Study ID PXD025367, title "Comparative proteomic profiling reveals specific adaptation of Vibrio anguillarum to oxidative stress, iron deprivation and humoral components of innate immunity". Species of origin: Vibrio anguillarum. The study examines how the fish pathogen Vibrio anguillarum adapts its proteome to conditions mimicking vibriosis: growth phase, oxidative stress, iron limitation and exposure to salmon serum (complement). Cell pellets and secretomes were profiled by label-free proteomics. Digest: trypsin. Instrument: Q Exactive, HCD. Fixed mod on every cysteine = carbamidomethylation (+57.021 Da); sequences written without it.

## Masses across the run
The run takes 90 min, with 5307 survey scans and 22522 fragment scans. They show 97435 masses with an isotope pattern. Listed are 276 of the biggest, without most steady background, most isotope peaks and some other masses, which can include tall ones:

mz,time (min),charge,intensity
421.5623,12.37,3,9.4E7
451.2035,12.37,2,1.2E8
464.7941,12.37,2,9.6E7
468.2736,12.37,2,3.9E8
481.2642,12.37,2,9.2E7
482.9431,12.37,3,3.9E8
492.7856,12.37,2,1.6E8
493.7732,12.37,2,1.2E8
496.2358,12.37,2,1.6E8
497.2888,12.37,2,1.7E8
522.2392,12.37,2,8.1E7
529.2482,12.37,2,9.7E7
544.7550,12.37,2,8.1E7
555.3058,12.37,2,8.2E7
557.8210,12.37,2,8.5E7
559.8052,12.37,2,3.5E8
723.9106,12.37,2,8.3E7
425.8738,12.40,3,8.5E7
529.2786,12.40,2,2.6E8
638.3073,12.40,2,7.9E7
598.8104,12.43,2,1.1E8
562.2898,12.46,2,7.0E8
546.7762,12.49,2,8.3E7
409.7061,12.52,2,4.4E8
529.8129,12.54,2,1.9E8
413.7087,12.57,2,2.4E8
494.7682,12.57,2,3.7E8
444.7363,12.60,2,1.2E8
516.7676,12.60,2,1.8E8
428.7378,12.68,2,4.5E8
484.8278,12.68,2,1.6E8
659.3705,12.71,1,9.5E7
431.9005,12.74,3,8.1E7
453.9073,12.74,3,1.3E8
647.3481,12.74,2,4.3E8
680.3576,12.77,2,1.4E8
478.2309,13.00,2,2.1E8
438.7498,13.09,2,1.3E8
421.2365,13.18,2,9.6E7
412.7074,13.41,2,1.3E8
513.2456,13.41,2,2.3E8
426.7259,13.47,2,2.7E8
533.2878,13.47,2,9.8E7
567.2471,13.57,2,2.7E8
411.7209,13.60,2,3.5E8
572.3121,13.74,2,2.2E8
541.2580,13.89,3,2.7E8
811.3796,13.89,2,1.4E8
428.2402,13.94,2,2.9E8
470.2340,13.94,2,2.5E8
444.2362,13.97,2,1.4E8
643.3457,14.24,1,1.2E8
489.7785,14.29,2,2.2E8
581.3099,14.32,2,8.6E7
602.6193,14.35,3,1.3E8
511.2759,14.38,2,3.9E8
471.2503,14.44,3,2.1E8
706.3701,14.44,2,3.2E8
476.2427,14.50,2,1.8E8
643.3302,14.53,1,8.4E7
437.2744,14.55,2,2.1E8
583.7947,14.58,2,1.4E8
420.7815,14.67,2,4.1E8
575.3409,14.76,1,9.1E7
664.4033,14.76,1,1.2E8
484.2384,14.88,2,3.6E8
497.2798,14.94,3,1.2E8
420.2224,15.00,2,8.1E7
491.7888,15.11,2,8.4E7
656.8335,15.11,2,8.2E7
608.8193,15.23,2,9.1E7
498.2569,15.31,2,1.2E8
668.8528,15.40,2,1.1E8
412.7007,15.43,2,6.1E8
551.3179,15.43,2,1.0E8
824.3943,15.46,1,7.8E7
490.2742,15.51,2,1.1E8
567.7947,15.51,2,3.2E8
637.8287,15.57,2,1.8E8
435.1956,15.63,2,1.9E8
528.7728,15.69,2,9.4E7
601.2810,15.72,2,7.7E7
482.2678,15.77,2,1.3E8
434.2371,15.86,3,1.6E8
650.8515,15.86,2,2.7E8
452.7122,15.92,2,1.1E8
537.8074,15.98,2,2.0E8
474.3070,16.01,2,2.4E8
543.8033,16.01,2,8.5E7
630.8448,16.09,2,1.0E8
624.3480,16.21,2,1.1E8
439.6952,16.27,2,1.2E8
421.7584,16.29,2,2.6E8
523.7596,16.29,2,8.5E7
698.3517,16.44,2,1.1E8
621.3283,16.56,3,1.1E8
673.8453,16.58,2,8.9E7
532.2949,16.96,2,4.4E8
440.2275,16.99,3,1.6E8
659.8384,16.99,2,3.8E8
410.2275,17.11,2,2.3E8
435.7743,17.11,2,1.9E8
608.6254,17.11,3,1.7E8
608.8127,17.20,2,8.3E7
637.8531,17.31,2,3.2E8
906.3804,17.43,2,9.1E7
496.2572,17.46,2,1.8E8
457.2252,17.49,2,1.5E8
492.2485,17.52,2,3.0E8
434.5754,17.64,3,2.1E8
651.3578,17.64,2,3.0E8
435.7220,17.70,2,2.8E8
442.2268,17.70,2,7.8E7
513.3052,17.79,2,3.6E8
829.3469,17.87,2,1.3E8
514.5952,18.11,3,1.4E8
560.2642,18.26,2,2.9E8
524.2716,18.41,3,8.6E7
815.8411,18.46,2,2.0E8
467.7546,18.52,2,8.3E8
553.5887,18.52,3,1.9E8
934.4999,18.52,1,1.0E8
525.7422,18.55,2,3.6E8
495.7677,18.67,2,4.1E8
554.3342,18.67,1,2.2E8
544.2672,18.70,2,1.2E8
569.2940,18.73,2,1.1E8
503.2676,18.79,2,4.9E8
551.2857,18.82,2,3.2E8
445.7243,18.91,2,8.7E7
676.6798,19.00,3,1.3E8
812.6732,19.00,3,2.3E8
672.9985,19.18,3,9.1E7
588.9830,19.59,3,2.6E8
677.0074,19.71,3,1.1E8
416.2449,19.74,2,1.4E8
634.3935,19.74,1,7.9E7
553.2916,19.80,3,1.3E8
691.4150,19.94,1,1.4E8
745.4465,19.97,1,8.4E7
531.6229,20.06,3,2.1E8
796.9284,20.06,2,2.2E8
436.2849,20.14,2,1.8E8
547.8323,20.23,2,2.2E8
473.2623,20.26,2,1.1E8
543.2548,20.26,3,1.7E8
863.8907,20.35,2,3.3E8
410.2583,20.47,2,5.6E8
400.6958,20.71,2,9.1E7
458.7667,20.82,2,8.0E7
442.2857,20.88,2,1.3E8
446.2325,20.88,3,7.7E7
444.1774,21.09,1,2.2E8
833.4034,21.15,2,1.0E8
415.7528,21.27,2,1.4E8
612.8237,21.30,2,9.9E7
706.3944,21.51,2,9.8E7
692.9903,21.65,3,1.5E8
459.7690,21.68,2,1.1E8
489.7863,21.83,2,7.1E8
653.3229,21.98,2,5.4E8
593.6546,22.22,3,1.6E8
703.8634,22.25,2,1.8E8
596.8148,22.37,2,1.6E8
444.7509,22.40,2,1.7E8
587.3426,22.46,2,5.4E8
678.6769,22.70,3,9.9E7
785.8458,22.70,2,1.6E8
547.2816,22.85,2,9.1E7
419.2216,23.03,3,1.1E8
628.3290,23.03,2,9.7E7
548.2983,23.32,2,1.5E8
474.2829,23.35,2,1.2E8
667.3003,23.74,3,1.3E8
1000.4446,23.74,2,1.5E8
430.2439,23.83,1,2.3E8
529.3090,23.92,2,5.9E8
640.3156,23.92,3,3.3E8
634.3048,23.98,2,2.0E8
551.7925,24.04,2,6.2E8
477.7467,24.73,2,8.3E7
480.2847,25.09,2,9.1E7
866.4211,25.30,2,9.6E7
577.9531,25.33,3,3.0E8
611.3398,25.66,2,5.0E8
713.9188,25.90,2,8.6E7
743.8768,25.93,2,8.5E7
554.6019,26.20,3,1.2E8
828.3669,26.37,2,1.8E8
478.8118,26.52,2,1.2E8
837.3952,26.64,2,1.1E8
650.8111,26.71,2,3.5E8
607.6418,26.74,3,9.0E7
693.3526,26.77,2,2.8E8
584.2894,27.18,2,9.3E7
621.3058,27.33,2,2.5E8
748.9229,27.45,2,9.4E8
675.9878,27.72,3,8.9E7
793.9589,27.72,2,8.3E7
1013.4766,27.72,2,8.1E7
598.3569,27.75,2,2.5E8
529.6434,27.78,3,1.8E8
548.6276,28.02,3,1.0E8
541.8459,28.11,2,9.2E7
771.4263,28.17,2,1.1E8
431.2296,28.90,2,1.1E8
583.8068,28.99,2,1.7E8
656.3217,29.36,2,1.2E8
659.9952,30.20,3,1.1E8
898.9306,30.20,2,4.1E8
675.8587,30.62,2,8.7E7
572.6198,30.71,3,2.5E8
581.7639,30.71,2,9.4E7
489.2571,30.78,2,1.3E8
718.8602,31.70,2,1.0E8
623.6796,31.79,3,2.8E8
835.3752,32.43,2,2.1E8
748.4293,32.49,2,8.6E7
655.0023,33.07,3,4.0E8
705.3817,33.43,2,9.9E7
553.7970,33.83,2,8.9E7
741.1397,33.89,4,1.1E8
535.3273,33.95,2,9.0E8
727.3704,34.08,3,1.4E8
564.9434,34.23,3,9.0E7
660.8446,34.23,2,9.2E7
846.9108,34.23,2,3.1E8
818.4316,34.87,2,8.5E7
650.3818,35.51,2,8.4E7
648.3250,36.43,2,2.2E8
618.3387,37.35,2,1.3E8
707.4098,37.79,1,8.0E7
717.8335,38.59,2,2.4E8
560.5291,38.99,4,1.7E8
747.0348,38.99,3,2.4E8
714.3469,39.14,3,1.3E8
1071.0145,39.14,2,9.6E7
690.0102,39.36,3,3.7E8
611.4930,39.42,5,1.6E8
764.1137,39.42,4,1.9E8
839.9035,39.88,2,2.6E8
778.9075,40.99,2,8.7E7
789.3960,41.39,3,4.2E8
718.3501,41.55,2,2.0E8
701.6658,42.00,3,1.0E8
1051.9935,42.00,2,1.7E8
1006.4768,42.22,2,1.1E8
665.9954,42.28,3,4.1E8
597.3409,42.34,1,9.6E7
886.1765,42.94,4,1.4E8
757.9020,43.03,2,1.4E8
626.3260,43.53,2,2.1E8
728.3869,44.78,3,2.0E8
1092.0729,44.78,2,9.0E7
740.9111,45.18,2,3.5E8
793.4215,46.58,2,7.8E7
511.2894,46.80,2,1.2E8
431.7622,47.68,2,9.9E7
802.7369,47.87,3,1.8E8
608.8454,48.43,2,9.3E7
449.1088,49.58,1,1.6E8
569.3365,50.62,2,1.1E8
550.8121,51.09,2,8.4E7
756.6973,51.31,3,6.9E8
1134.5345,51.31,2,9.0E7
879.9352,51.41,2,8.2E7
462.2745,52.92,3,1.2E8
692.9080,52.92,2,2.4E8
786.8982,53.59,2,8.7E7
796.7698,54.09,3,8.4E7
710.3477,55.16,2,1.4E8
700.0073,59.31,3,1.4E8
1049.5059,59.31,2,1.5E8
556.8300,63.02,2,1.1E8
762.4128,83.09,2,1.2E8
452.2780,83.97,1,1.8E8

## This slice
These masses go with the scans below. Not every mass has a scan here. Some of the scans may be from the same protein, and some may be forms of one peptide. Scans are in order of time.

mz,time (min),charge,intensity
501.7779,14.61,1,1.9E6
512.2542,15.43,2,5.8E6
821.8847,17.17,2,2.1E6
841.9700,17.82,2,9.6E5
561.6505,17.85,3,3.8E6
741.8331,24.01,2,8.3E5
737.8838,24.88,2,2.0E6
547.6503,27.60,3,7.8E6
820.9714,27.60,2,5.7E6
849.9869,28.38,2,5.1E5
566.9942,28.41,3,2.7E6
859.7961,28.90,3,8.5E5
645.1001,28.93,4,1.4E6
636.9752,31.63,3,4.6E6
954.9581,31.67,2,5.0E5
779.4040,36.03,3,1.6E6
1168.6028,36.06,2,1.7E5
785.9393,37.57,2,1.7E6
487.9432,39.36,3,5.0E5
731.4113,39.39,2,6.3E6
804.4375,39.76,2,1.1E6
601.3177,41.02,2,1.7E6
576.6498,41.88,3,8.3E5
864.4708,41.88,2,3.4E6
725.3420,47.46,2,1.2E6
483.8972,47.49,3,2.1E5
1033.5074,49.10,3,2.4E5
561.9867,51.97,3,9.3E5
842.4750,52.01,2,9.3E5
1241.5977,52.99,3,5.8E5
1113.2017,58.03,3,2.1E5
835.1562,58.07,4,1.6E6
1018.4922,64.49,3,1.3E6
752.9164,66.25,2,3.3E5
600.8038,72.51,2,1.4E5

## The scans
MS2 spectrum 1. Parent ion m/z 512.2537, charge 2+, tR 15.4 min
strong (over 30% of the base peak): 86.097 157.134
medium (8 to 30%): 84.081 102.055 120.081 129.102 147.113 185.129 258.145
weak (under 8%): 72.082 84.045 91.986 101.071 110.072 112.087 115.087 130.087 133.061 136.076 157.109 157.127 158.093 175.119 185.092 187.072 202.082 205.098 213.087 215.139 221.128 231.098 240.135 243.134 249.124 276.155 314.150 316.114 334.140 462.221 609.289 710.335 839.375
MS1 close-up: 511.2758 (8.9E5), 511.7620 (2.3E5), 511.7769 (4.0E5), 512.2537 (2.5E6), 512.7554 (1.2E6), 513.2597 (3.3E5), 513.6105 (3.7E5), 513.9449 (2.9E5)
First choice: ALETFGEEK
P(correct): 0.99
Peak labels: 147.11 [y1 +K], 276.16 [y2 +E], 462.22 [y4 +GE], 609.29 [y5 +F], 710.34 [y6 +T], 839.38 [y7 +E], 185.13 [b2 +AL], 129.10 [y1-H2O], 130.09 [y1-NH3], 258.15 [y2-H2O], 157.13 [a2], 187.07 [int GE], 205.10 [int FG], 213.09 [int ET-H2O], 215.14 [int LE-CO], 221.13 [int TF-CO], 231.10 [int ET], 243.13 [int LE], 249.12 [int TF], 316.11 [int GEE], 334.14 [int FGE], 84.05 [immonium E-H2O], 84.08 [immonium K-NH3], 86.10 [immonium L/I], 102.06 [immonium E], 120.08 [immonium F]

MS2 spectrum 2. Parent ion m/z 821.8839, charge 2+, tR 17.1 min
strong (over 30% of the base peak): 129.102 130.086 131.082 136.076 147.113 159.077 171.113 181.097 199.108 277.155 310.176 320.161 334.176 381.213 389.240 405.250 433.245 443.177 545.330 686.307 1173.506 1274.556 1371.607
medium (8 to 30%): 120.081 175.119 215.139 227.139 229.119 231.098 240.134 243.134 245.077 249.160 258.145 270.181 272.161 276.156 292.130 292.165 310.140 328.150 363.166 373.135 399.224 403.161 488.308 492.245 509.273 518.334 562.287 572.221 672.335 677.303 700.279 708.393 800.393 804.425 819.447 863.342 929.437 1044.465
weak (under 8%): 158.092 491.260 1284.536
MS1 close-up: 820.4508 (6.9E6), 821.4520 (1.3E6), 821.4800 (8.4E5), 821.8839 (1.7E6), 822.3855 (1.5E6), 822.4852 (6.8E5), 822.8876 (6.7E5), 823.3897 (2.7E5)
First choice: SALPTEDEQYQAYK
P(correct): 0.99
Peak labels: 147.11 [y1 +K], 310.18 [y2 +Y], 381.21 [y3 +A], 509.27 [y4 +Q], 672.34 [y5 +Y], 800.39 [y6 +Q], 929.44 [y7 +E], 1044.47 [y8 +D], 1173.51 [y9 +E], 1274.56 [y10 +T], 1371.61 [y11 +P], 686.31 [y11 2+], 159.08 [b2 +SA], 272.16 [b3 +L], 129.10 [y1-H2O], 130.09 [y1-NH3], 292.17 [y2-H2O], 491.26 [y4-H2O], 492.25 [y4-NH3], 677.30 [y11-H2O 2+], 131.08 [a2], 171.11 [int PT-CO], 181.10 [int PT-H2O], 199.11 [int PT], 231.10 [int TE], 245.08 [int ED], 292.13 [int QY], 310.14 [int PTE-H2O], 328.15 [int PTE], 363.17 [int YQA], 373.14 [int DEQ], 443.18 [int PTED], 572.22 [int PTEDE], 700.28 [int PTEDEQ], 136.08 [immonium Y]

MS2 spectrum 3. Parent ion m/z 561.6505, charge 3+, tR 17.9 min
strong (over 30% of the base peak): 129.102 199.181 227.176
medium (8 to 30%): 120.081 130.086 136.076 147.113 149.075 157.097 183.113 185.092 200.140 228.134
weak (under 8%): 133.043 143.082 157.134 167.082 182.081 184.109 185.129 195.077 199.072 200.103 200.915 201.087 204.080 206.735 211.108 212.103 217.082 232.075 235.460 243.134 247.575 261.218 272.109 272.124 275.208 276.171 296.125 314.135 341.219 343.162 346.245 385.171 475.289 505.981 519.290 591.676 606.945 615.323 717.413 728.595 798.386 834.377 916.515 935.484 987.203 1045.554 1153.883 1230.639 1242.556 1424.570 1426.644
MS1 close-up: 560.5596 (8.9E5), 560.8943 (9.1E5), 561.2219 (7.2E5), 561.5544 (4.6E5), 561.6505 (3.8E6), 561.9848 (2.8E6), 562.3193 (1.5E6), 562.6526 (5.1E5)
First choice: IIINPSEAQLEEAKK
P(correct): 0.99
Peak labels: 147.11 [y1 +K], 275.21 [y2 +K], 346.25 [y3 +A], 475.29 [y4 +E], 717.41 [y6 +LE], 916.52 [y8 +AQ], 1045.55 [y9 +E], 615.32 [y11 2+ +PS], 227.18 [b2 +II], 129.10 [y1-H2O], 130.09 [y1-NH3], 199.18 [a2], 157.10 [int PS-CO], 167.08 [int PS-H2O], 184.11 [int NP-CO], 185.09 [int PS], 199.07 [int SE-H2O], 200.10 [int AQ], 200.14 [int AK], 201.09 [int EA], 212.10 [int NP], 217.08 [int SE], 228.13 [int IN], 243.13 [int LE], 296.13 [int PSE-H2O], 314.14 [int PSE], 341.22 [int IIN], 385.17 [int PSEA]

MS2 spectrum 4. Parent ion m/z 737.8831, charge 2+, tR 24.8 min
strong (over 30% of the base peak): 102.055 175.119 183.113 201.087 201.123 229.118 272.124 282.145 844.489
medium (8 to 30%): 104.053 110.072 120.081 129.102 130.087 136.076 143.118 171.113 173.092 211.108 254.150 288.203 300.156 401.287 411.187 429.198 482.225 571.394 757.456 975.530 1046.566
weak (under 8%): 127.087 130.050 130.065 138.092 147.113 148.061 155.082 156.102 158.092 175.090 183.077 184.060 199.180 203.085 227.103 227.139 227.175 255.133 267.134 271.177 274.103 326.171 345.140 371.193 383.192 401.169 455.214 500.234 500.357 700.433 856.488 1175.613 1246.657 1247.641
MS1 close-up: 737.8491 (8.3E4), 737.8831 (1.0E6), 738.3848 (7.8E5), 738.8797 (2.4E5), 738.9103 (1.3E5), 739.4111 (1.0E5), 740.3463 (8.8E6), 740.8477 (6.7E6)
First choice: EVAEAMSGEAVIIR
P(correct): 0.99
Peak labels: 175.12 [y1 +R], 288.20 [y2 +I], 401.29 [y3 +I], 500.36 [y4 +V], 571.39 [y5 +A], 700.43 [y6 +E], 757.46 [y7 +G], 844.49 [y8 +S], 975.53 [y9 +M], 1046.57 [y10 +A], 1175.61 [y11 +E], 1246.66 [y12 +A], 229.12 [b2 +EV], 300.16 [b3 +A], 429.20 [b4 +E], 500.23 [b5 +A], 158.09 [y1-NH3], 271.18 [y2-NH3], 211.11 [b2-H2O], 282.15 [b3-H2O], 411.19 [b4-H2O], 482.23 [b5-H2O], 102.06 [a1], 201.12 [a2], 143.12 [int VA-CO], 171.11 [int VA], 173.09 [int AE-CO], 175.09 [int AM-CO], 183.08 [int AE-H2O], 199.18 [int II-CO], 201.09 [int AE], 203.09 [int AM], 227.18 [int II], 272.12 [int AEA], 274.10 [int SGE], 345.14 [int SGEA], 371.19 [int VAEA], 104.05 [immonium M]

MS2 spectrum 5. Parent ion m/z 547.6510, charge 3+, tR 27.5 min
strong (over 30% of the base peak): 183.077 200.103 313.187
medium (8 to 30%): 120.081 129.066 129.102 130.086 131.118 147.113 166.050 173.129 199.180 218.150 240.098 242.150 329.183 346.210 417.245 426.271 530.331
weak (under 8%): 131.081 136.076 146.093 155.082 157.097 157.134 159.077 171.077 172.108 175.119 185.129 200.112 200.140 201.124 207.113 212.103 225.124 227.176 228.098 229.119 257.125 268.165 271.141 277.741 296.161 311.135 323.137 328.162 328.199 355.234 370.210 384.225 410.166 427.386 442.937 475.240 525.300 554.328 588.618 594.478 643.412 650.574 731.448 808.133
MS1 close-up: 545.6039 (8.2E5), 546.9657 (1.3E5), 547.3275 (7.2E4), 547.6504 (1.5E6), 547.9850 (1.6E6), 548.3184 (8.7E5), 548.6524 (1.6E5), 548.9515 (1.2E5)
First choice: AQILQQAGTSILAQAK
P(correct): 0.99
Peak labels: 147.11 [y1 +K], 218.15 [y2 +A], 346.21 [y3 +Q], 417.25 [y4 +A], 530.33 [y5 +L], 643.41 [y6 +I], 200.10 [b2 +AQ], 313.19 [b3 +I], 426.27 [b4 +L], 554.33 [b5 +Q], 129.10 [y1-H2O], 130.09 [y1-NH3], 200.14 [y2-H2O], 201.12 [y2-NH3], 328.20 [y3-H2O], 329.18 [y3-NH3], 183.08 [b2-NH3], 296.16 [b3-NH3], 172.11 [a2], 129.07 [int AG], 131.08 [int GT-CO], 157.13 [int LA-CO], 159.08 [int GT], 185.13 [int LA], 199.18 [int IL-CO], 227.18 [int IL], 242.15 [int QI], 257.13 [int QQ], 271.14 [int AQA], 328.16 [int QQA], 355.23 [int QIL], 370.21 [int LQQ], 384.23 [int LAQA]

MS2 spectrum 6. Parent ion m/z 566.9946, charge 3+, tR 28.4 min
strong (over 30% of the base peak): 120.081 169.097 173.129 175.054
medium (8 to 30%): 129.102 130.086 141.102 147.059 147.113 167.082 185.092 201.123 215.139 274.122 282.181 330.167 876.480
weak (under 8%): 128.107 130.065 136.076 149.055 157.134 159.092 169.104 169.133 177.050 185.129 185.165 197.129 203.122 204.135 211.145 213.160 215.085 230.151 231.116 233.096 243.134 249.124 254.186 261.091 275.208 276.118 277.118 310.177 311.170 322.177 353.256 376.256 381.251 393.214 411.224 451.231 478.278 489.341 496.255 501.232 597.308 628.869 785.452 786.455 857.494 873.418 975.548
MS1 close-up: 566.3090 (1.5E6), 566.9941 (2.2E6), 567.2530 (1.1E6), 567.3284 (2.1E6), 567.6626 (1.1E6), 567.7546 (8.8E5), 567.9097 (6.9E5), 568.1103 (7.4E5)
First choice: SLELPAIVGTNDITKK
P(correct): 0.99
Peak labels: 147.11 [y1 +K], 275.21 [y2 +K], 376.26 [y3 +T], 489.34 [y4 +I], 876.48 [y8], 975.55 [y9 +V], 628.87 [y12 2+ +PAI], 201.12 [b2 +SL], 330.17 [b3 +E], 129.10 [y1-H2O], 130.09 [y1-NH3], 173.13 [a2], 282.18 [int LPA], 381.25 [int PAIV], 411.22 [int ELPA]

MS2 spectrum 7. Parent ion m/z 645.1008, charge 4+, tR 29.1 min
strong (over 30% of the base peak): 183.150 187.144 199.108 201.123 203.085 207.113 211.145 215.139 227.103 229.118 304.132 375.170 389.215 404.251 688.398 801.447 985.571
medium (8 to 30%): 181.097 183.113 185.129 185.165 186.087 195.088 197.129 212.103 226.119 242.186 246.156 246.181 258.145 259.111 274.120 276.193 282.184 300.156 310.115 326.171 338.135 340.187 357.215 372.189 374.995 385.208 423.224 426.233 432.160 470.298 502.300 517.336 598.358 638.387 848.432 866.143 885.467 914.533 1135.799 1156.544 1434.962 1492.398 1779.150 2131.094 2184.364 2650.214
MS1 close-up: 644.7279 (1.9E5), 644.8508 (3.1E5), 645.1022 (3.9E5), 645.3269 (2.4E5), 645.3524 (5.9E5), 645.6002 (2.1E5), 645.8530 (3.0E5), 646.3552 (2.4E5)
First choice: LKDLPAITLDGHQVEVCGNIGTVK
P(correct): 0.90
Peak labels: 246.18 [y2 +VK], 404.25 [y4 +GT], 517.34 [y5 +I], 688.40 [y7 +GN], 848.43 [y8 +C], 242.19 [b2 +LK], 357.22 [b3 +D], 470.30 [b4 +L], 638.39 [b6 +PA], 340.19 [b3-NH3]
Probable second peptide in the scan: TAMAIDAIINQK [z=2] - 304.13 [b3], 375.17 [b4], 389.22 [y3], 502.30 [y4], 801.45 [y7], 914.53 [y8], 985.57 [y9]

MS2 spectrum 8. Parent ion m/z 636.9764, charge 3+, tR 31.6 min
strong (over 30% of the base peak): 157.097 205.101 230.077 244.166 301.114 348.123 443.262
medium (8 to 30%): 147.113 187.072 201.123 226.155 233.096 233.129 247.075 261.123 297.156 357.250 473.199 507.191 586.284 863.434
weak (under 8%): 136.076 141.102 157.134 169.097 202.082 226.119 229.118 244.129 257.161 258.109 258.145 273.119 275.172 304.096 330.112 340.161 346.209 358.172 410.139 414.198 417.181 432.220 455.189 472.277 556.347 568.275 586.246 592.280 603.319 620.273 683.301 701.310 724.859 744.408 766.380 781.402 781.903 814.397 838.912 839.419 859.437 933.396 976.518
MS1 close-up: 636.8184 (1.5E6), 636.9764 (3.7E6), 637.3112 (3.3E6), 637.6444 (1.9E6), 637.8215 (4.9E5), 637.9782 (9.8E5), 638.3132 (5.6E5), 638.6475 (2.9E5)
First choice: TMDIGGDKDLPYMDLPK
P(correct): 0.99
Peak labels: 147.11 [y1 +K], 244.17 [y2 +P], 357.25 [y3 +L], 472.28 [y4 +D], 603.32 [y5 +M], 766.38 [y6 +Y], 863.43 [y7 +P], 432.22 [y7 2+], 976.52 [y8 +L], 724.86 [y13 2+], 781.40 [y14 2+ +I], 838.91 [y15 2+ +D], 233.10 [b2 +TM], 348.12 [b3 +D], 933.40 [b9], 226.16 [y2-H2O], 330.11 [b3-H2O], 205.10 [a2], 230.08 [int GGD], 358.17 [int GGDK], 410.14 [int YMD], 417.18 [int MDIG], 507.19 [int PYMD], 620.27 [int PYMDL], 136.08 [immonium Y], 781.90 [y14 2+ M+1], 839.42 [y15 2+ M+1]

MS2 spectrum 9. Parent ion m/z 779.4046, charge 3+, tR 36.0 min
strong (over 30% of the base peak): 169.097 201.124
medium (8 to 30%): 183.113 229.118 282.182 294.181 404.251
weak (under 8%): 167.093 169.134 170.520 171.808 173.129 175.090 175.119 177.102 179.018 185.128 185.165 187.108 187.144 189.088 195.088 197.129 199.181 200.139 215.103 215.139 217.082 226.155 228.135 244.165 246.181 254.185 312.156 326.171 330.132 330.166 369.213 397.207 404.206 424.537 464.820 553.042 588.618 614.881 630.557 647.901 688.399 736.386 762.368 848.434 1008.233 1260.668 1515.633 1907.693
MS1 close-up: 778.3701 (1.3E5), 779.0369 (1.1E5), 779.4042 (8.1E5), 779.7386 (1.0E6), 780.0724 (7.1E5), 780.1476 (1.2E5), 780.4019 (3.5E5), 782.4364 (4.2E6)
Relative to scan 7, this peptide measures about 241.18 Da lighter. Shared peaks include scan 7's y2, y4, y7 and y8. Moved by the same mass: scan 7's b4 to 229.12 (b2 here), b6 to 397.21 (b4 here).
First choice: DLPAITLDGHQVEVCGNIGTVK
P(correct): 0.90
Peak labels: 246.18 [y2 +VK], 404.25 [y4 +GT], 688.40 [y7 +GNI], 848.43 [y8 +C], 229.12 [b2 +DL], 326.17 [b3 +P], 397.21 [b4 +A], 1260.67 [b12], 201.12 [a2], 369.21 [a4], 282.18 [int LPA], 312.16 [int TLD-H2O], 330.17 [int TLD]

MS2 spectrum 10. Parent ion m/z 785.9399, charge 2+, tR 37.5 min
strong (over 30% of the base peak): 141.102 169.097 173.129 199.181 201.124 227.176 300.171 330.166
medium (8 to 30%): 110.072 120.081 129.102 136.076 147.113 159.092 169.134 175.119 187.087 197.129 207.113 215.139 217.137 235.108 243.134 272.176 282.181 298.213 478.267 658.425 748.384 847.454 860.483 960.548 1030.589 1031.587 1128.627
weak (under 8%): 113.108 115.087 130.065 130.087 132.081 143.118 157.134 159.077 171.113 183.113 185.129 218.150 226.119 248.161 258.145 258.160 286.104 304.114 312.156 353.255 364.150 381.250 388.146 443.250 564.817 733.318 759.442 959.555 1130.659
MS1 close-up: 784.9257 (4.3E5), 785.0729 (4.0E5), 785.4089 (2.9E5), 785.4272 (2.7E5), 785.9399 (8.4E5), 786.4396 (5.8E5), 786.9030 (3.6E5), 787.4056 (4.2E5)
Relative to scan 6, the neutral mass is about 128.10 Da lighter. Shared peaks include scan 6's b2, b3 and y1. Moved by the same mass, divided by the ion's charge: scan 6's y3 to 248.16 (y2 here), y8 to 748.38 (y7 here), y9 to 847.45 (y8 here), y12 2+ to 564.82 (y11 2+ here).
First choice: SLELPAIVGTNDITK
P(correct): 0.99
Peak labels: 147.11 [y1 +K], 248.16 [y2 +T], 748.38 [y7], 847.45 [y8 +V], 1128.63 [y11 +PAI], 564.82 [y11 2+], 201.12 [b2 +SL], 330.17 [b3 +E], 443.25 [b4 +L], 129.10 [y1-H2O], 130.09 [y1-NH3], 183.11 [b2-H2O], 312.16 [b3-H2O], 173.13 [a2], 258.15 [int VGT], 282.18 [int LPA], 381.25 [int PAIV], 388.15 [int GTND]

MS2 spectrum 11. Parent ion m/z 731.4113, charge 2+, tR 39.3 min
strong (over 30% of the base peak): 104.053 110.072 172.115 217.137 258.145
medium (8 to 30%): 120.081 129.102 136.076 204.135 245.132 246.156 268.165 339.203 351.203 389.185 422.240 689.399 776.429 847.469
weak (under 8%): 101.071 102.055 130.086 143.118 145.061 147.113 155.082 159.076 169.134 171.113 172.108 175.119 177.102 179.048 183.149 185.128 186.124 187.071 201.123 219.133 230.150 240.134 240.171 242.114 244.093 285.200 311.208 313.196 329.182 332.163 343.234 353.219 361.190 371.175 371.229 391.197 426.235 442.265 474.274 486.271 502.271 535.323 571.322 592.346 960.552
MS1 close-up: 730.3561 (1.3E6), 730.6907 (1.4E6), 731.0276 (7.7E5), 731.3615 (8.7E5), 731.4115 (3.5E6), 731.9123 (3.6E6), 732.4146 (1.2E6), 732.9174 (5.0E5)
First choice: MISGILASPGIAFGK
P(correct): 0.99
Peak labels: 147.11 [y1 +K], 204.14 [y2 +G], 351.20 [y3 +F], 422.24 [y4 +A], 535.32 [y5 +I], 592.35 [y6 +G], 689.40 [y7 +P], 776.43 [y8 +S], 847.47 [y9 +A], 960.55 [y10 +L], 245.13 [b2 +MI], 332.16 [b3 +S], 389.19 [b4 +G], 502.27 [b5 +I], 129.10 [y1-H2O], 130.09 [y1-NH3], 186.12 [y2-H2O], 371.18 [b4-H2O], 217.14 [a2], 361.19 [a4], 474.27 [a5], 143.12 [int GI-CO], 145.06 [int SG], 155.08 [int PG], 159.08 [int AS], 171.11 [int GI], 185.13 [int LA], 201.12 [int IS], 240.13 [int ISG-H2O], 242.11 [int SPG], 258.15 [int ISG], 268.17 [int PGI], 339.20 [int PGIA], 371.23 [int ISGI], 486.27 [int PGIAF], 104.05 [immonium M], 120.08 [immonium F]

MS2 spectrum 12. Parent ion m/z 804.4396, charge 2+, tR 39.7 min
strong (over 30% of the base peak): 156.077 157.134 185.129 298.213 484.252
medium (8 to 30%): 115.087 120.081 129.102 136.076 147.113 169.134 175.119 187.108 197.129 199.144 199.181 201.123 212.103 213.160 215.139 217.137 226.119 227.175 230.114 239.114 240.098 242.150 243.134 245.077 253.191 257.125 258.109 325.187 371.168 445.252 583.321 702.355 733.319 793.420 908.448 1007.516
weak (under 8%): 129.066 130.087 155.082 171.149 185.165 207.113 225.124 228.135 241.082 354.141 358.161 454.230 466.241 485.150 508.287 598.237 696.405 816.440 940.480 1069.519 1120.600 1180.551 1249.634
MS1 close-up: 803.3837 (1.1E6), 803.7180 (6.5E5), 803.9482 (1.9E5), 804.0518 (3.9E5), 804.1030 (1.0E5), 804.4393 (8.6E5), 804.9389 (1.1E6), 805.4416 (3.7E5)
First choice: ALLLQEDEIVLNTH
P(correct): 0.99
Peak labels: 156.08 [y1 +H], 257.13 [y2 +T], 371.17 [y3 +N], 484.25 [y4 +L], 583.32 [y5 +V], 696.41 [y6 +I], 940.48 [y8 +DE], 1069.52 [y9 +E], 185.13 [b2 +AL], 298.21 [b3 +L], 239.11 [y2-H2O], 354.14 [y3-NH3], 466.24 [y4-H2O], 1180.55 [y10-NH3], 157.13 [a2], 185.17 [int IV-CO], 199.18 [int LL-CO], 213.16 [int IV], 215.14 [int EI-CO], 225.12 [int EI-H2O], 227.18 [int LL], 228.14 [int LN], 230.11 [int QE-CO], 240.10 [int QE-H2O], 242.15 [int LQ], 243.13 [int EI], 245.08 [int ED], 258.11 [int QE], 358.16 [int DEI]

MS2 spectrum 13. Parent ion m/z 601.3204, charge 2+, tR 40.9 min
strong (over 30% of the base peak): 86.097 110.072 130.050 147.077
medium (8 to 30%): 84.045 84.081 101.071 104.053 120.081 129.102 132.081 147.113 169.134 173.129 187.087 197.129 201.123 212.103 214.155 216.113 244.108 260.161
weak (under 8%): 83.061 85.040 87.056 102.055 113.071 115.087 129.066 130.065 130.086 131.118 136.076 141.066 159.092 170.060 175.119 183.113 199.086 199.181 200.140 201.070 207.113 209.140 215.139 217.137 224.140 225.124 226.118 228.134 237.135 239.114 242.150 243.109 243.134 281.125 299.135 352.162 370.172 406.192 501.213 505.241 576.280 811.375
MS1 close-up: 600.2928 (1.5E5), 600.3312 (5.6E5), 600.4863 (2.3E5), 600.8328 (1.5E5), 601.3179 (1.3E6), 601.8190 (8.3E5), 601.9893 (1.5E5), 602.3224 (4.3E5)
First choice: no confident match

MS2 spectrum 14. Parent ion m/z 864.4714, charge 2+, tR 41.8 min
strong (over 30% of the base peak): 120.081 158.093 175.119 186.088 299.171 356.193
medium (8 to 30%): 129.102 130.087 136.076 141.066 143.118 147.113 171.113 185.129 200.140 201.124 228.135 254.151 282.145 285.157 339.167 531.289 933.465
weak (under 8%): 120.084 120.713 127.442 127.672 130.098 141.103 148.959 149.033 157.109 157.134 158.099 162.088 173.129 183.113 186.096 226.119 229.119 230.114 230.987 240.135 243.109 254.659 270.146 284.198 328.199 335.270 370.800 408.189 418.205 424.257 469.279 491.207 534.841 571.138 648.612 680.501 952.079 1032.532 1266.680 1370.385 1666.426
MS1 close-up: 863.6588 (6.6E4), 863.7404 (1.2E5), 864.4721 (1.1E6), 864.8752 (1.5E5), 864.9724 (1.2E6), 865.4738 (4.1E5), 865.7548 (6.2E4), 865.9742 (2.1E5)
First choice: NALGINIVSLSDINER
P(correct): 0.99
Peak labels: 175.12 [y1 +R], 418.21 [y3 +NE], 531.29 [y4 +I], 933.47 [y8], 1032.53 [y9 +V], 186.09 [b2 +NA], 299.17 [b3 +L], 356.19 [b4 +G], 469.28 [b5 +I], 157.11 [y1-H2O], 282.15 [b3-NH3], 339.17 [b4-NH3], 158.09 [a2], 328.20 [a4], 143.12 [int LG-CO], 157.13 [int AL-CO], 171.11 [int LG], 173.13 [int SL-CO], 183.11 [int SL-H2O], 185.13 [int AL], 200.14 [int IN-CO], 201.12 [int SL], 228.14 [int IN], 229.12 [int DI], 284.20 [int LGI], 285.16 [int GIN]

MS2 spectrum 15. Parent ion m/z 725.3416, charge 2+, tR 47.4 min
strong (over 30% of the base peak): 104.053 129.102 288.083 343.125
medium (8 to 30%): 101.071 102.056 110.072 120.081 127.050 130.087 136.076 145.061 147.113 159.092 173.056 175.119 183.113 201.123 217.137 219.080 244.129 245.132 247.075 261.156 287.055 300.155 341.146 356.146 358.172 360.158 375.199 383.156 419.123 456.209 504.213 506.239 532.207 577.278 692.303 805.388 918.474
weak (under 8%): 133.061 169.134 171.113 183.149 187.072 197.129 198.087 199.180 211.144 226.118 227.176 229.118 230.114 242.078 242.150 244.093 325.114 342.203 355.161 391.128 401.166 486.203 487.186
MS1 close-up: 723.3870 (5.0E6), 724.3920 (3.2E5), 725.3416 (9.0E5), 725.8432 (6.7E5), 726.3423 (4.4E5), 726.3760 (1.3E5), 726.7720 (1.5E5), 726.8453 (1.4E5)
First choice: N(deam)GDMLILDAMNNK
P(correct): 0.98
Peak labels: 147.11 [y1 +K], 261.16 [y2 +N], 375.20 [y3 +N], 506.24 [y4 +M], 577.28 [y5 +A], 692.30 [y6 +D], 805.39 [y7 +L], 918.47 [y8 +I], 173.06 [b2 +N(deam)G], 288.08 [b3 +D], 419.12 [b4 +M], 532.21 [b5 +L], 129.10 [y1-H2O], 130.09 [y1-NH3], 244.13 [y2-NH3], 358.17 [y3-NH3], 145.06 [a2], 391.13 [a4], 504.21 [a5], 187.07 [int DA], 199.18 [int LI-CO], 201.12 [int LD-CO], 217.14 [int ML-CO], 219.08 [int DM-CO], 227.18 [int LI], 229.12 [int LD], 245.13 [int ML], 247.08 [int DM], 300.16 [int LDA], 342.20 [int ILD], 360.16 [int DML], 104.05 [immonium M]

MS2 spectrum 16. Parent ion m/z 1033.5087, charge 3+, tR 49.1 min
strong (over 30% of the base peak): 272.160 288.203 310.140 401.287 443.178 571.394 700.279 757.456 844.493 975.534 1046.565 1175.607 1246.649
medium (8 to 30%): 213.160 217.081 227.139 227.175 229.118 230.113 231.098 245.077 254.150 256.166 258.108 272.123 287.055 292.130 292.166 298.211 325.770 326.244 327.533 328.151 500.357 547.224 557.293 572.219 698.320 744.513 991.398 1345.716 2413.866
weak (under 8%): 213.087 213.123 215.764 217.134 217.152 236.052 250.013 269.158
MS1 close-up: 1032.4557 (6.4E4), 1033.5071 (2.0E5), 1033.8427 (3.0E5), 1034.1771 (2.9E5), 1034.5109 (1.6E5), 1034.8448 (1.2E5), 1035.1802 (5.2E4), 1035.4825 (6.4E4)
Relative to scan 4, this peptide measures about 1623.75 Da heavier. The peaks in common include that scan's y4, y5, y7, y8, y9, y10, y11 and y12.
First choice: SALPTEDEQYQAYKEVAEAMSGEAVIIR
P(correct): 0.90
Peak labels: 288.20 [y2 +IR], 401.29 [y3 +I], 500.36 [y4 +V], 571.39 [y5 +A], 757.46 [y7 +GE], 844.49 [y8 +S], 975.53 [y9 +M], 1046.57 [y10 +A], 1175.61 [y11 +E], 1246.65 [y12 +A], 1345.72 [y13 +V], 272.16 [b3 +SAL], 254.15 [b3-H2O], 213.09 [int TE-H2O], 213.16 [int VI], 217.08 [int ED-CO], 227.18 [int II], 229.12 [int EV], 230.11 [int EQ-CO], 231.10 [int TE], 245.08 [int ED], 258.11 [int EQ], 272.12 [int AEA], 292.13 [int QY], 292.17 [int YK], 310.14 [int PTE-H2O], 326.24 [int VII], 328.15 [int PTE], 443.18 [int PTED], 572.22 [int PTEDE], 700.28 [int PTEDEQ]

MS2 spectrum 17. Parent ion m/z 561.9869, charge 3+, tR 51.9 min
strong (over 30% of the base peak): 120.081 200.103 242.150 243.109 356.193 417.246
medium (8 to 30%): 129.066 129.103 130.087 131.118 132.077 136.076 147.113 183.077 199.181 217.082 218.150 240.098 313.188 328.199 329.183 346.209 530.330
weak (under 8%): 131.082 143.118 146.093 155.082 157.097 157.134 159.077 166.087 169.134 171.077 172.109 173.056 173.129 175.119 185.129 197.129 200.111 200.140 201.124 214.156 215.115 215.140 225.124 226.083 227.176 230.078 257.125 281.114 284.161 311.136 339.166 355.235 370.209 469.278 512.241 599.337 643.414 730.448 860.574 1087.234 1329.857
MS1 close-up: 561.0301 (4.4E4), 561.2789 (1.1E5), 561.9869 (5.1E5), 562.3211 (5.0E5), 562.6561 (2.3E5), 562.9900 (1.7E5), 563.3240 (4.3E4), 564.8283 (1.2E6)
Compared with scan 5, the neutral mass is about 43.01 Da heavier. Recurring here: that scan's y1, y2, y3, y4, y5 and y6. Moved by the same mass: scan 5's b2 to 243.11, b3 to 356.19, b4 to 469.28.
First choice: (carb)-AQILQQAGTSILAQAK
P(correct): 0.85
Other contenders: anything else (0.15)
Peak labels: 147.11 [y1 +K], 218.15 [y2 +A], 346.21 [y3 +Q], 417.25 [y4 +A], 530.33 [y5 +L], 643.41 [y6 +I], 730.45 [y7 +S], 243.11 [b2 +(carb)-AQ], 356.19 [b3 +I], 469.28 [b4 +L], 129.10 [y1-H2O], 130.09 [y1-NH3], 200.14 [y2-H2O], 201.12 [y2-NH3], 329.18 [y3-NH3], 599.34 [y12-H2O 2+], 226.08 [b2-NH3], 339.17 [b3-NH3], 215.12 [a2], 328.20 [a3], 129.07 [int AG], 131.08 [int GT-CO], 157.13 [int LA-CO], 159.08 [int GT], 172.11 [int QA-CO], 185.13 [int LA], 199.18 [int IL-CO], 200.10 [int QA], 214.16 [int QI-CO], 227.18 [int IL], 242.15 [int QI], 257.13 [int QQ], 313.19 [int LAQ], 355.24 [int QIL], 370.21 [int LQQ]

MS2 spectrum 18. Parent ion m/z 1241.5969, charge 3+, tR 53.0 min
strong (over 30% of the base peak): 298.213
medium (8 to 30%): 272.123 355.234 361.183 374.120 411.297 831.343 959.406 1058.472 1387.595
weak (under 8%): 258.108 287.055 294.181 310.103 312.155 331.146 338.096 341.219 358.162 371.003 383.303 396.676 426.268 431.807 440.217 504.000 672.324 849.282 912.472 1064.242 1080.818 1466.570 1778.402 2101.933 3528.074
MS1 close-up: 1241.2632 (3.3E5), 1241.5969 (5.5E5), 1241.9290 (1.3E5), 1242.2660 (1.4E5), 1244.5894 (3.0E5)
First choice: ALLLQEDEIVLNTHSISDDQVEAEVQCFYDAR as its M+2 isotope
P(correct): 0.45
Other contenders: ALLLQEDEIVLN(deam)THSISDDQVEAEVQCFYDAR as its M+1 isotope (0.35); ALLLQEDEIVLNTHSISDDQ(deam)VEAEVQCFYDAR as its M+1 isotope (0.10)
Peak labels for the leading candidate: 361.18 [y3 +DAR], 831.34 [y6 +CFY], 959.41 [y7 +Q], 1058.47 [y8 +V], 1387.60 [y11 +EAE], 298.21 [b3 +ALL], 411.30 [b4 +L], 912.47 [b8], 383.30 [a4], 258.11 [int QE], 355.23 [int LLQ], 358.16 [int DEI], 374.12 [int EDE]

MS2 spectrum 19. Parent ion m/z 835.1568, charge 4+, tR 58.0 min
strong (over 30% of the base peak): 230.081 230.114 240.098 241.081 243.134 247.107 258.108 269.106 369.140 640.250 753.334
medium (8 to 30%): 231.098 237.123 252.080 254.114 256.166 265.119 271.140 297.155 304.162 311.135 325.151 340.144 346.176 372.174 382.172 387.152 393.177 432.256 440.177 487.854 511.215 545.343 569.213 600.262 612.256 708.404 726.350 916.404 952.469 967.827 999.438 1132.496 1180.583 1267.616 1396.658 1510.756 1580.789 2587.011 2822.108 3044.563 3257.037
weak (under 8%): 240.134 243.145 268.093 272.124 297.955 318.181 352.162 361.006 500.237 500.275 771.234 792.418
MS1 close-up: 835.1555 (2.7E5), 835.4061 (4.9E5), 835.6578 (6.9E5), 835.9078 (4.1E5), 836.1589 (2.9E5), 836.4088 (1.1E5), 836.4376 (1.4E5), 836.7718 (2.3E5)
First choice: MHADNAIYTVIEEQAAALESLDDEYLKER
P(correct): 0.99
Peak labels: 304.16 [y2 +ER], 432.26 [y3 +K], 545.34 [y4 +L], 708.40 [y5 +Y], 952.47 [y7 +DE], 1180.58 [y9 +LD], 1267.62 [y10 +S], 1396.66 [y11 +E], 1580.79 [y13 +AL], 269.11 [b2 +MH], 340.14 [b3 +A], 569.21 [b5 +DN], 640.25 [b6 +A], 753.33 [b7 +I], 916.40 [b8 +Y], 999.44 [b9-H2O], 612.26 [a6], 256.17 [int AAL], 271.14 [int QAA], 369.14 [int EEQ-H2O], 372.17 [int IEE], 387.15 [int EEQ], 500.24 [int IEEQ]

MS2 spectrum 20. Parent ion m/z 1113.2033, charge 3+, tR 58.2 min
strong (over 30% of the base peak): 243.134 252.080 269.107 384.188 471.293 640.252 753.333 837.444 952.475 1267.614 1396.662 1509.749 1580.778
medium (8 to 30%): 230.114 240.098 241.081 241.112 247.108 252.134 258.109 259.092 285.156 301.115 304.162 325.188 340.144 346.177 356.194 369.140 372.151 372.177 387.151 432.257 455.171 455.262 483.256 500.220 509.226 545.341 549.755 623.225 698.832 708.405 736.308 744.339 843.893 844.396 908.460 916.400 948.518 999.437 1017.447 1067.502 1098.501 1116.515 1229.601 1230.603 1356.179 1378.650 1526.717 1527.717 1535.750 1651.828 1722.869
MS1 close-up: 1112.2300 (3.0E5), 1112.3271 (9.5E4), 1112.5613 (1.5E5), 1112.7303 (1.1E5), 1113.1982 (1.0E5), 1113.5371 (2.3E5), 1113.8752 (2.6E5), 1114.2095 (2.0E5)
Same neutral mass as scan 19, at another charge and at about the same time. The peaks in common include scan 19's y2, y3, y4, y5, y7, y10, y11 and y13.
First choice: MHADNAIYTVIEEQAAALESLDDEYLKER
P(correct): 0.99
Peak labels: 304.16 [y2 +ER], 432.26 [y3 +K], 545.34 [y4 +L], 708.41 [y5 +Y], 837.44 [y6 +E], 952.48 [y7 +D], 1067.50 [y8 +D], 1267.61 [y10 +SL], 1396.66 [y11 +E], 698.83 [y11 2+], 1509.75 [y12 +L], 1580.78 [y13 +A], 1651.83 [y14 +A], 1722.87 [y15 +A], 269.11 [b2 +MH], 340.14 [b3 +A], 455.17 [b4 +D], 640.25 [b6 +NA], 753.33 [b7 +I], 916.40 [b8 +Y], 1017.45 [b9 +T], 509.23 [b9 2+], 1116.52 [b10 +V], 1229.60 [b11 +I], 744.34 [b13 2+ +EE], 843.89 [b15 2+ +QA], 1378.65 [y11-H2O], 623.23 [b6-NH3], 736.31 [b7-NH3], 999.44 [b9-H2O], 500.22 [b9-H2O 2+], 1098.50 [b10-H2O], 549.76 [b10-H2O 2+], 241.11 [a2], 230.11 [int EQ-CO], 240.10 [int EQ-H2O], 241.08 [int EE-H2O], 243.13 [int IE], 258.11 [int EQ], 259.09 [int EE], 301.12 [int ADN], 369.14 [int EEQ-H2O], 372.15 [int ADNA], 372.18 [int IEE], 387.15 [int EEQ], 844.40 [b15 2+ M+1], 1230.60 [b11 M+1]

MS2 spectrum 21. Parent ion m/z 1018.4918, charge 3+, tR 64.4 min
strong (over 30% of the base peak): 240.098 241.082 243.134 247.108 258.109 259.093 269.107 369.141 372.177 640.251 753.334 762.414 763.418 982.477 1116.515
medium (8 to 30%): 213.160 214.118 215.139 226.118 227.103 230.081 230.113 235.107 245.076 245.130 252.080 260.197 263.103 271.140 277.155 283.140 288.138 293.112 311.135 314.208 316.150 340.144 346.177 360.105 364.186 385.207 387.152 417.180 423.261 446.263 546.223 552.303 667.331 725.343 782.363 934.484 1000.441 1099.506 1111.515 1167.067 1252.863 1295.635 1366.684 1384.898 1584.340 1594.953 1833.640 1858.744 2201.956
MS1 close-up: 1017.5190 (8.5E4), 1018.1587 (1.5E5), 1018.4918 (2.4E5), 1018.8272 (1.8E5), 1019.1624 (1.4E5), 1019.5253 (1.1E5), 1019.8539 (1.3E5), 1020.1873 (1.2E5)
First choice: MHADNAIYTVIEEQAAALESLDDEYLK as its M+1 isotope
P(correct): 0.98
Peak labels: 260.20 [y2 +LK], 423.26 [y3 +Y], 552.30 [y4 +E], 667.33 [y5 +D], 782.36 [y6 +D], 982.48 [y8 +SL], 1111.52 [y9 +E], 1295.64 [y11 +AL], 1366.68 [y12 +A], 269.11 [b2 +MH], 340.14 [b3 +A], 640.25 [b6 +DNA], 753.33 [b7 +I], 1116.52 [b10 +YTV], 725.34 [a7], 214.12 [int AAA], 271.14 [int QAA], 314.21 [int TVI], 316.15 [int SLD], 346.18 [int YTV-H2O], 360.11 [int DDE], 364.19 [int YTV], 369.14 [int EEQ-H2O], 372.18 [int IEE], 385.21 [int AALE], 387.15 [int EEQ]

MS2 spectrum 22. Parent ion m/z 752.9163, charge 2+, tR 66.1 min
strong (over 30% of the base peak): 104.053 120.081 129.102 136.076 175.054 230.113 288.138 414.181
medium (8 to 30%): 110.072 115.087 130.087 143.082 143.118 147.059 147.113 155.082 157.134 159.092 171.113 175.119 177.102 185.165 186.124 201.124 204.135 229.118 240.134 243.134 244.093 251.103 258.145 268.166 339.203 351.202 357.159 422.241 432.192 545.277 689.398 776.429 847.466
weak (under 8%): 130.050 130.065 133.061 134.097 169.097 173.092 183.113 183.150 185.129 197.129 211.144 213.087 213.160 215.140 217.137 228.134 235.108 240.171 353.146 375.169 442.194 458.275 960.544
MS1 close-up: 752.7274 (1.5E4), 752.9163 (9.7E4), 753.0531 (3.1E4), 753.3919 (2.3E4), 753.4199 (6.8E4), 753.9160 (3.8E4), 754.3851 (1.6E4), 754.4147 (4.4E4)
Compared with scan 11, this peptide measures about 43.01 Da heavier. The peaks in common include scan 11's y1, y2, y3, y4, y7, y8, y9 and y10. Shifted by that mass: that scan's b2 to 288.14, b3 to 375.17, b4 to 432.19, b5 to 545.28.
First choice: (carb)-MISGILASPGIAFGK
P(correct): 0.90
Peak labels: 147.11 [y1 +K], 204.14 [y2 +G], 351.20 [y3 +F], 422.24 [y4 +A], 689.40 [y7 +PGI], 776.43 [y8 +S], 847.47 [y9 +A], 960.54 [y10 +L], 175.05 [b1 +(carb)-M], 288.14 [b2 +I], 375.17 [b3 +S], 432.19 [b4 +G], 545.28 [b5 +I], 129.10 [y1-H2O], 130.09 [y1-NH3], 186.12 [y2-H2O], 357.16 [b3-H2O], 414.18 [b4-H2O], 147.06 [a1], 143.12 [int GI-CO], 155.08 [int PG], 157.13 [int LA-CO], 171.11 [int GI], 183.11 [int IS-H2O], 185.13 [int LA], 201.12 [int IS], 240.13 [int ISG-H2O], 258.15 [int ISG], 268.17 [int PGI], 339.20 [int PGIA], 104.05 [immonium M], 120.08 [immonium F]

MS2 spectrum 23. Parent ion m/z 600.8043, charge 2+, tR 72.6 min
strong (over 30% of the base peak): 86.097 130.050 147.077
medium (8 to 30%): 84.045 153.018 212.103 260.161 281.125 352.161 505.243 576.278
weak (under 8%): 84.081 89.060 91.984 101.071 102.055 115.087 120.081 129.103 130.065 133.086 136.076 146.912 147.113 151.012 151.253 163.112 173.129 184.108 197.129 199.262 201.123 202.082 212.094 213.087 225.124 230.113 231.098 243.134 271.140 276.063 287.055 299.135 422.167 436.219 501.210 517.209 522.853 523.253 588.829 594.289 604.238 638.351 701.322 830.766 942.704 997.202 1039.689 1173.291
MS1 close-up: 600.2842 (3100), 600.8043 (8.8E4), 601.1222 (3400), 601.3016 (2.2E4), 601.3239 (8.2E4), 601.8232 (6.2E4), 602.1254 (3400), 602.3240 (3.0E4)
First choice: (pyro)-QLPNSAM(ox)SLLQ
P(correct): 0.65
Other contenders: anything else (0.35)
Peak labels: 147.08 [y1 +Q], 260.16 [y2 +L], 225.12 [b2 +(pyro)-QL], 436.22 [b4 +PN], 523.25 [b5 +S], 594.29 [b6 +A], 130.05 [y1-NH3], 243.13 [y2-NH3], 505.24 [b5-H2O], 576.28 [b6-H2O], 84.05 [a1], 197.13 [a2], 173.13 [int SL-CO], 184.11 [int PN-CO], 201.12 [int SL], 202.08 [int NS], 212.10 [int PN], 281.13 [int PNS-H2O], 299.14 [int PNS], 517.21 [int PNSAM(ox)], 604.24 [int PNSAM(ox)S], 86.10 [immonium L/I], 101.07 [immonium Q]

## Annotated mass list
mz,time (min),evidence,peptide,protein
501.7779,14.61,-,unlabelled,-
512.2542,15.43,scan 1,ALETFGEEK,ptsI
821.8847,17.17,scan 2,SALPTEDEQYQAYK,ptsI
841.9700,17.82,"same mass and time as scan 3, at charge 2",IIINPSEAQLEEAKK,ptsI
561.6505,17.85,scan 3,IIINPSEAQLEEAKK,ptsI
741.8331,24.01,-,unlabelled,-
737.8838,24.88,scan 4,EVAEAMSGEAVIIR,ptsI
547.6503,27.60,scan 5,AQILQQAGTSILAQAK,flaA
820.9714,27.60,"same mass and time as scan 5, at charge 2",AQILQQAGTSILAQAK,flaA
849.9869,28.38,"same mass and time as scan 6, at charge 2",SLELPAIVGTNDITKK,ptsI
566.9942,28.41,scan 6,SLELPAIVGTNDITKK,ptsI
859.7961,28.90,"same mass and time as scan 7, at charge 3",LKDLPAITLDGHQVEVCGNIGTVK,ptsI
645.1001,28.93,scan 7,LKDLPAITLDGHQVEVCGNIGTVK,ptsI
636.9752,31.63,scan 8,TMDIGGDKDLPYMDLPK,ptsI
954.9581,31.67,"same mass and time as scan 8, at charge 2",TMDIGGDKDLPYMDLPK,ptsI
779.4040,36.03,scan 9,DLPAITLDGHQVEVCGNIGTVK,ptsI
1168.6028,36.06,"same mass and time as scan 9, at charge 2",DLPAITLDGHQVEVCGNIGTVK,ptsI
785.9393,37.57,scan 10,SLELPAIVGTNDITK,ptsI
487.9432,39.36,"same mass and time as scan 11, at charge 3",MISGILASPGIAFGK,ptsI
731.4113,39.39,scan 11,MISGILASPGIAFGK,ptsI
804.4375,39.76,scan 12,ALLLQEDEIVLNTH,ptsI
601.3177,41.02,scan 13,unlabelled,-
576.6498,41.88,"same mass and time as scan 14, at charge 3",NALGINIVSLSDINER,ptsI
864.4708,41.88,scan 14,NALGINIVSLSDINER,ptsI
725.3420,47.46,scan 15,N(deam)GDMLILDAMNNK,ptsI
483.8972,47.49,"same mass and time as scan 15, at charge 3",N(deam)GDMLILDAMNNK,ptsI
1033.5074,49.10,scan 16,SALPTEDEQYQAYKEVAEAMSGEAVIIR,ptsI
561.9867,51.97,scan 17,(carb)-AQILQQAGTSILAQAK,flaA
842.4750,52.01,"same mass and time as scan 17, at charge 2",(carb)-AQILQQAGTSILAQAK,flaA
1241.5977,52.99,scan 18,ALLLQEDEIVLNTHSISDDQVEAEVQCFYDAR as its M+2 isotope (uncertain),ptsI
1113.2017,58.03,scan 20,MHADNAIYTVIEEQAAALESLDDEYLKER,ptsI
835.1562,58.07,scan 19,MHADNAIYTVIEEQAAALESLDDEYLKER,ptsI
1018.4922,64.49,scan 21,MHADNAIYTVIEEQAAALESLDDEYLK as its M+1 isotope,ptsI
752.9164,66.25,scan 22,(carb)-MISGILASPGIAFGK,ptsI
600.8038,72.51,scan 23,(pyro)-QLPNSAM(ox)SLLQ (uncertain),"flaA, if the peptide is right"

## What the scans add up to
- Scans 1, 2, 3, 4, 6, 7, 8, 9, 10, 11, 12, 14, 15, 16, 18, 19, 20, 21 and 22: 17 peptides of Phosphoenolpyruvate-protein phosphotransferase (ptsI, A0A1Q1K482). These scans cover residues 1-47, 61-69, 98-126, 140-155, 196-211, 214-241, 256-279 and 305-349 of its 574 residues.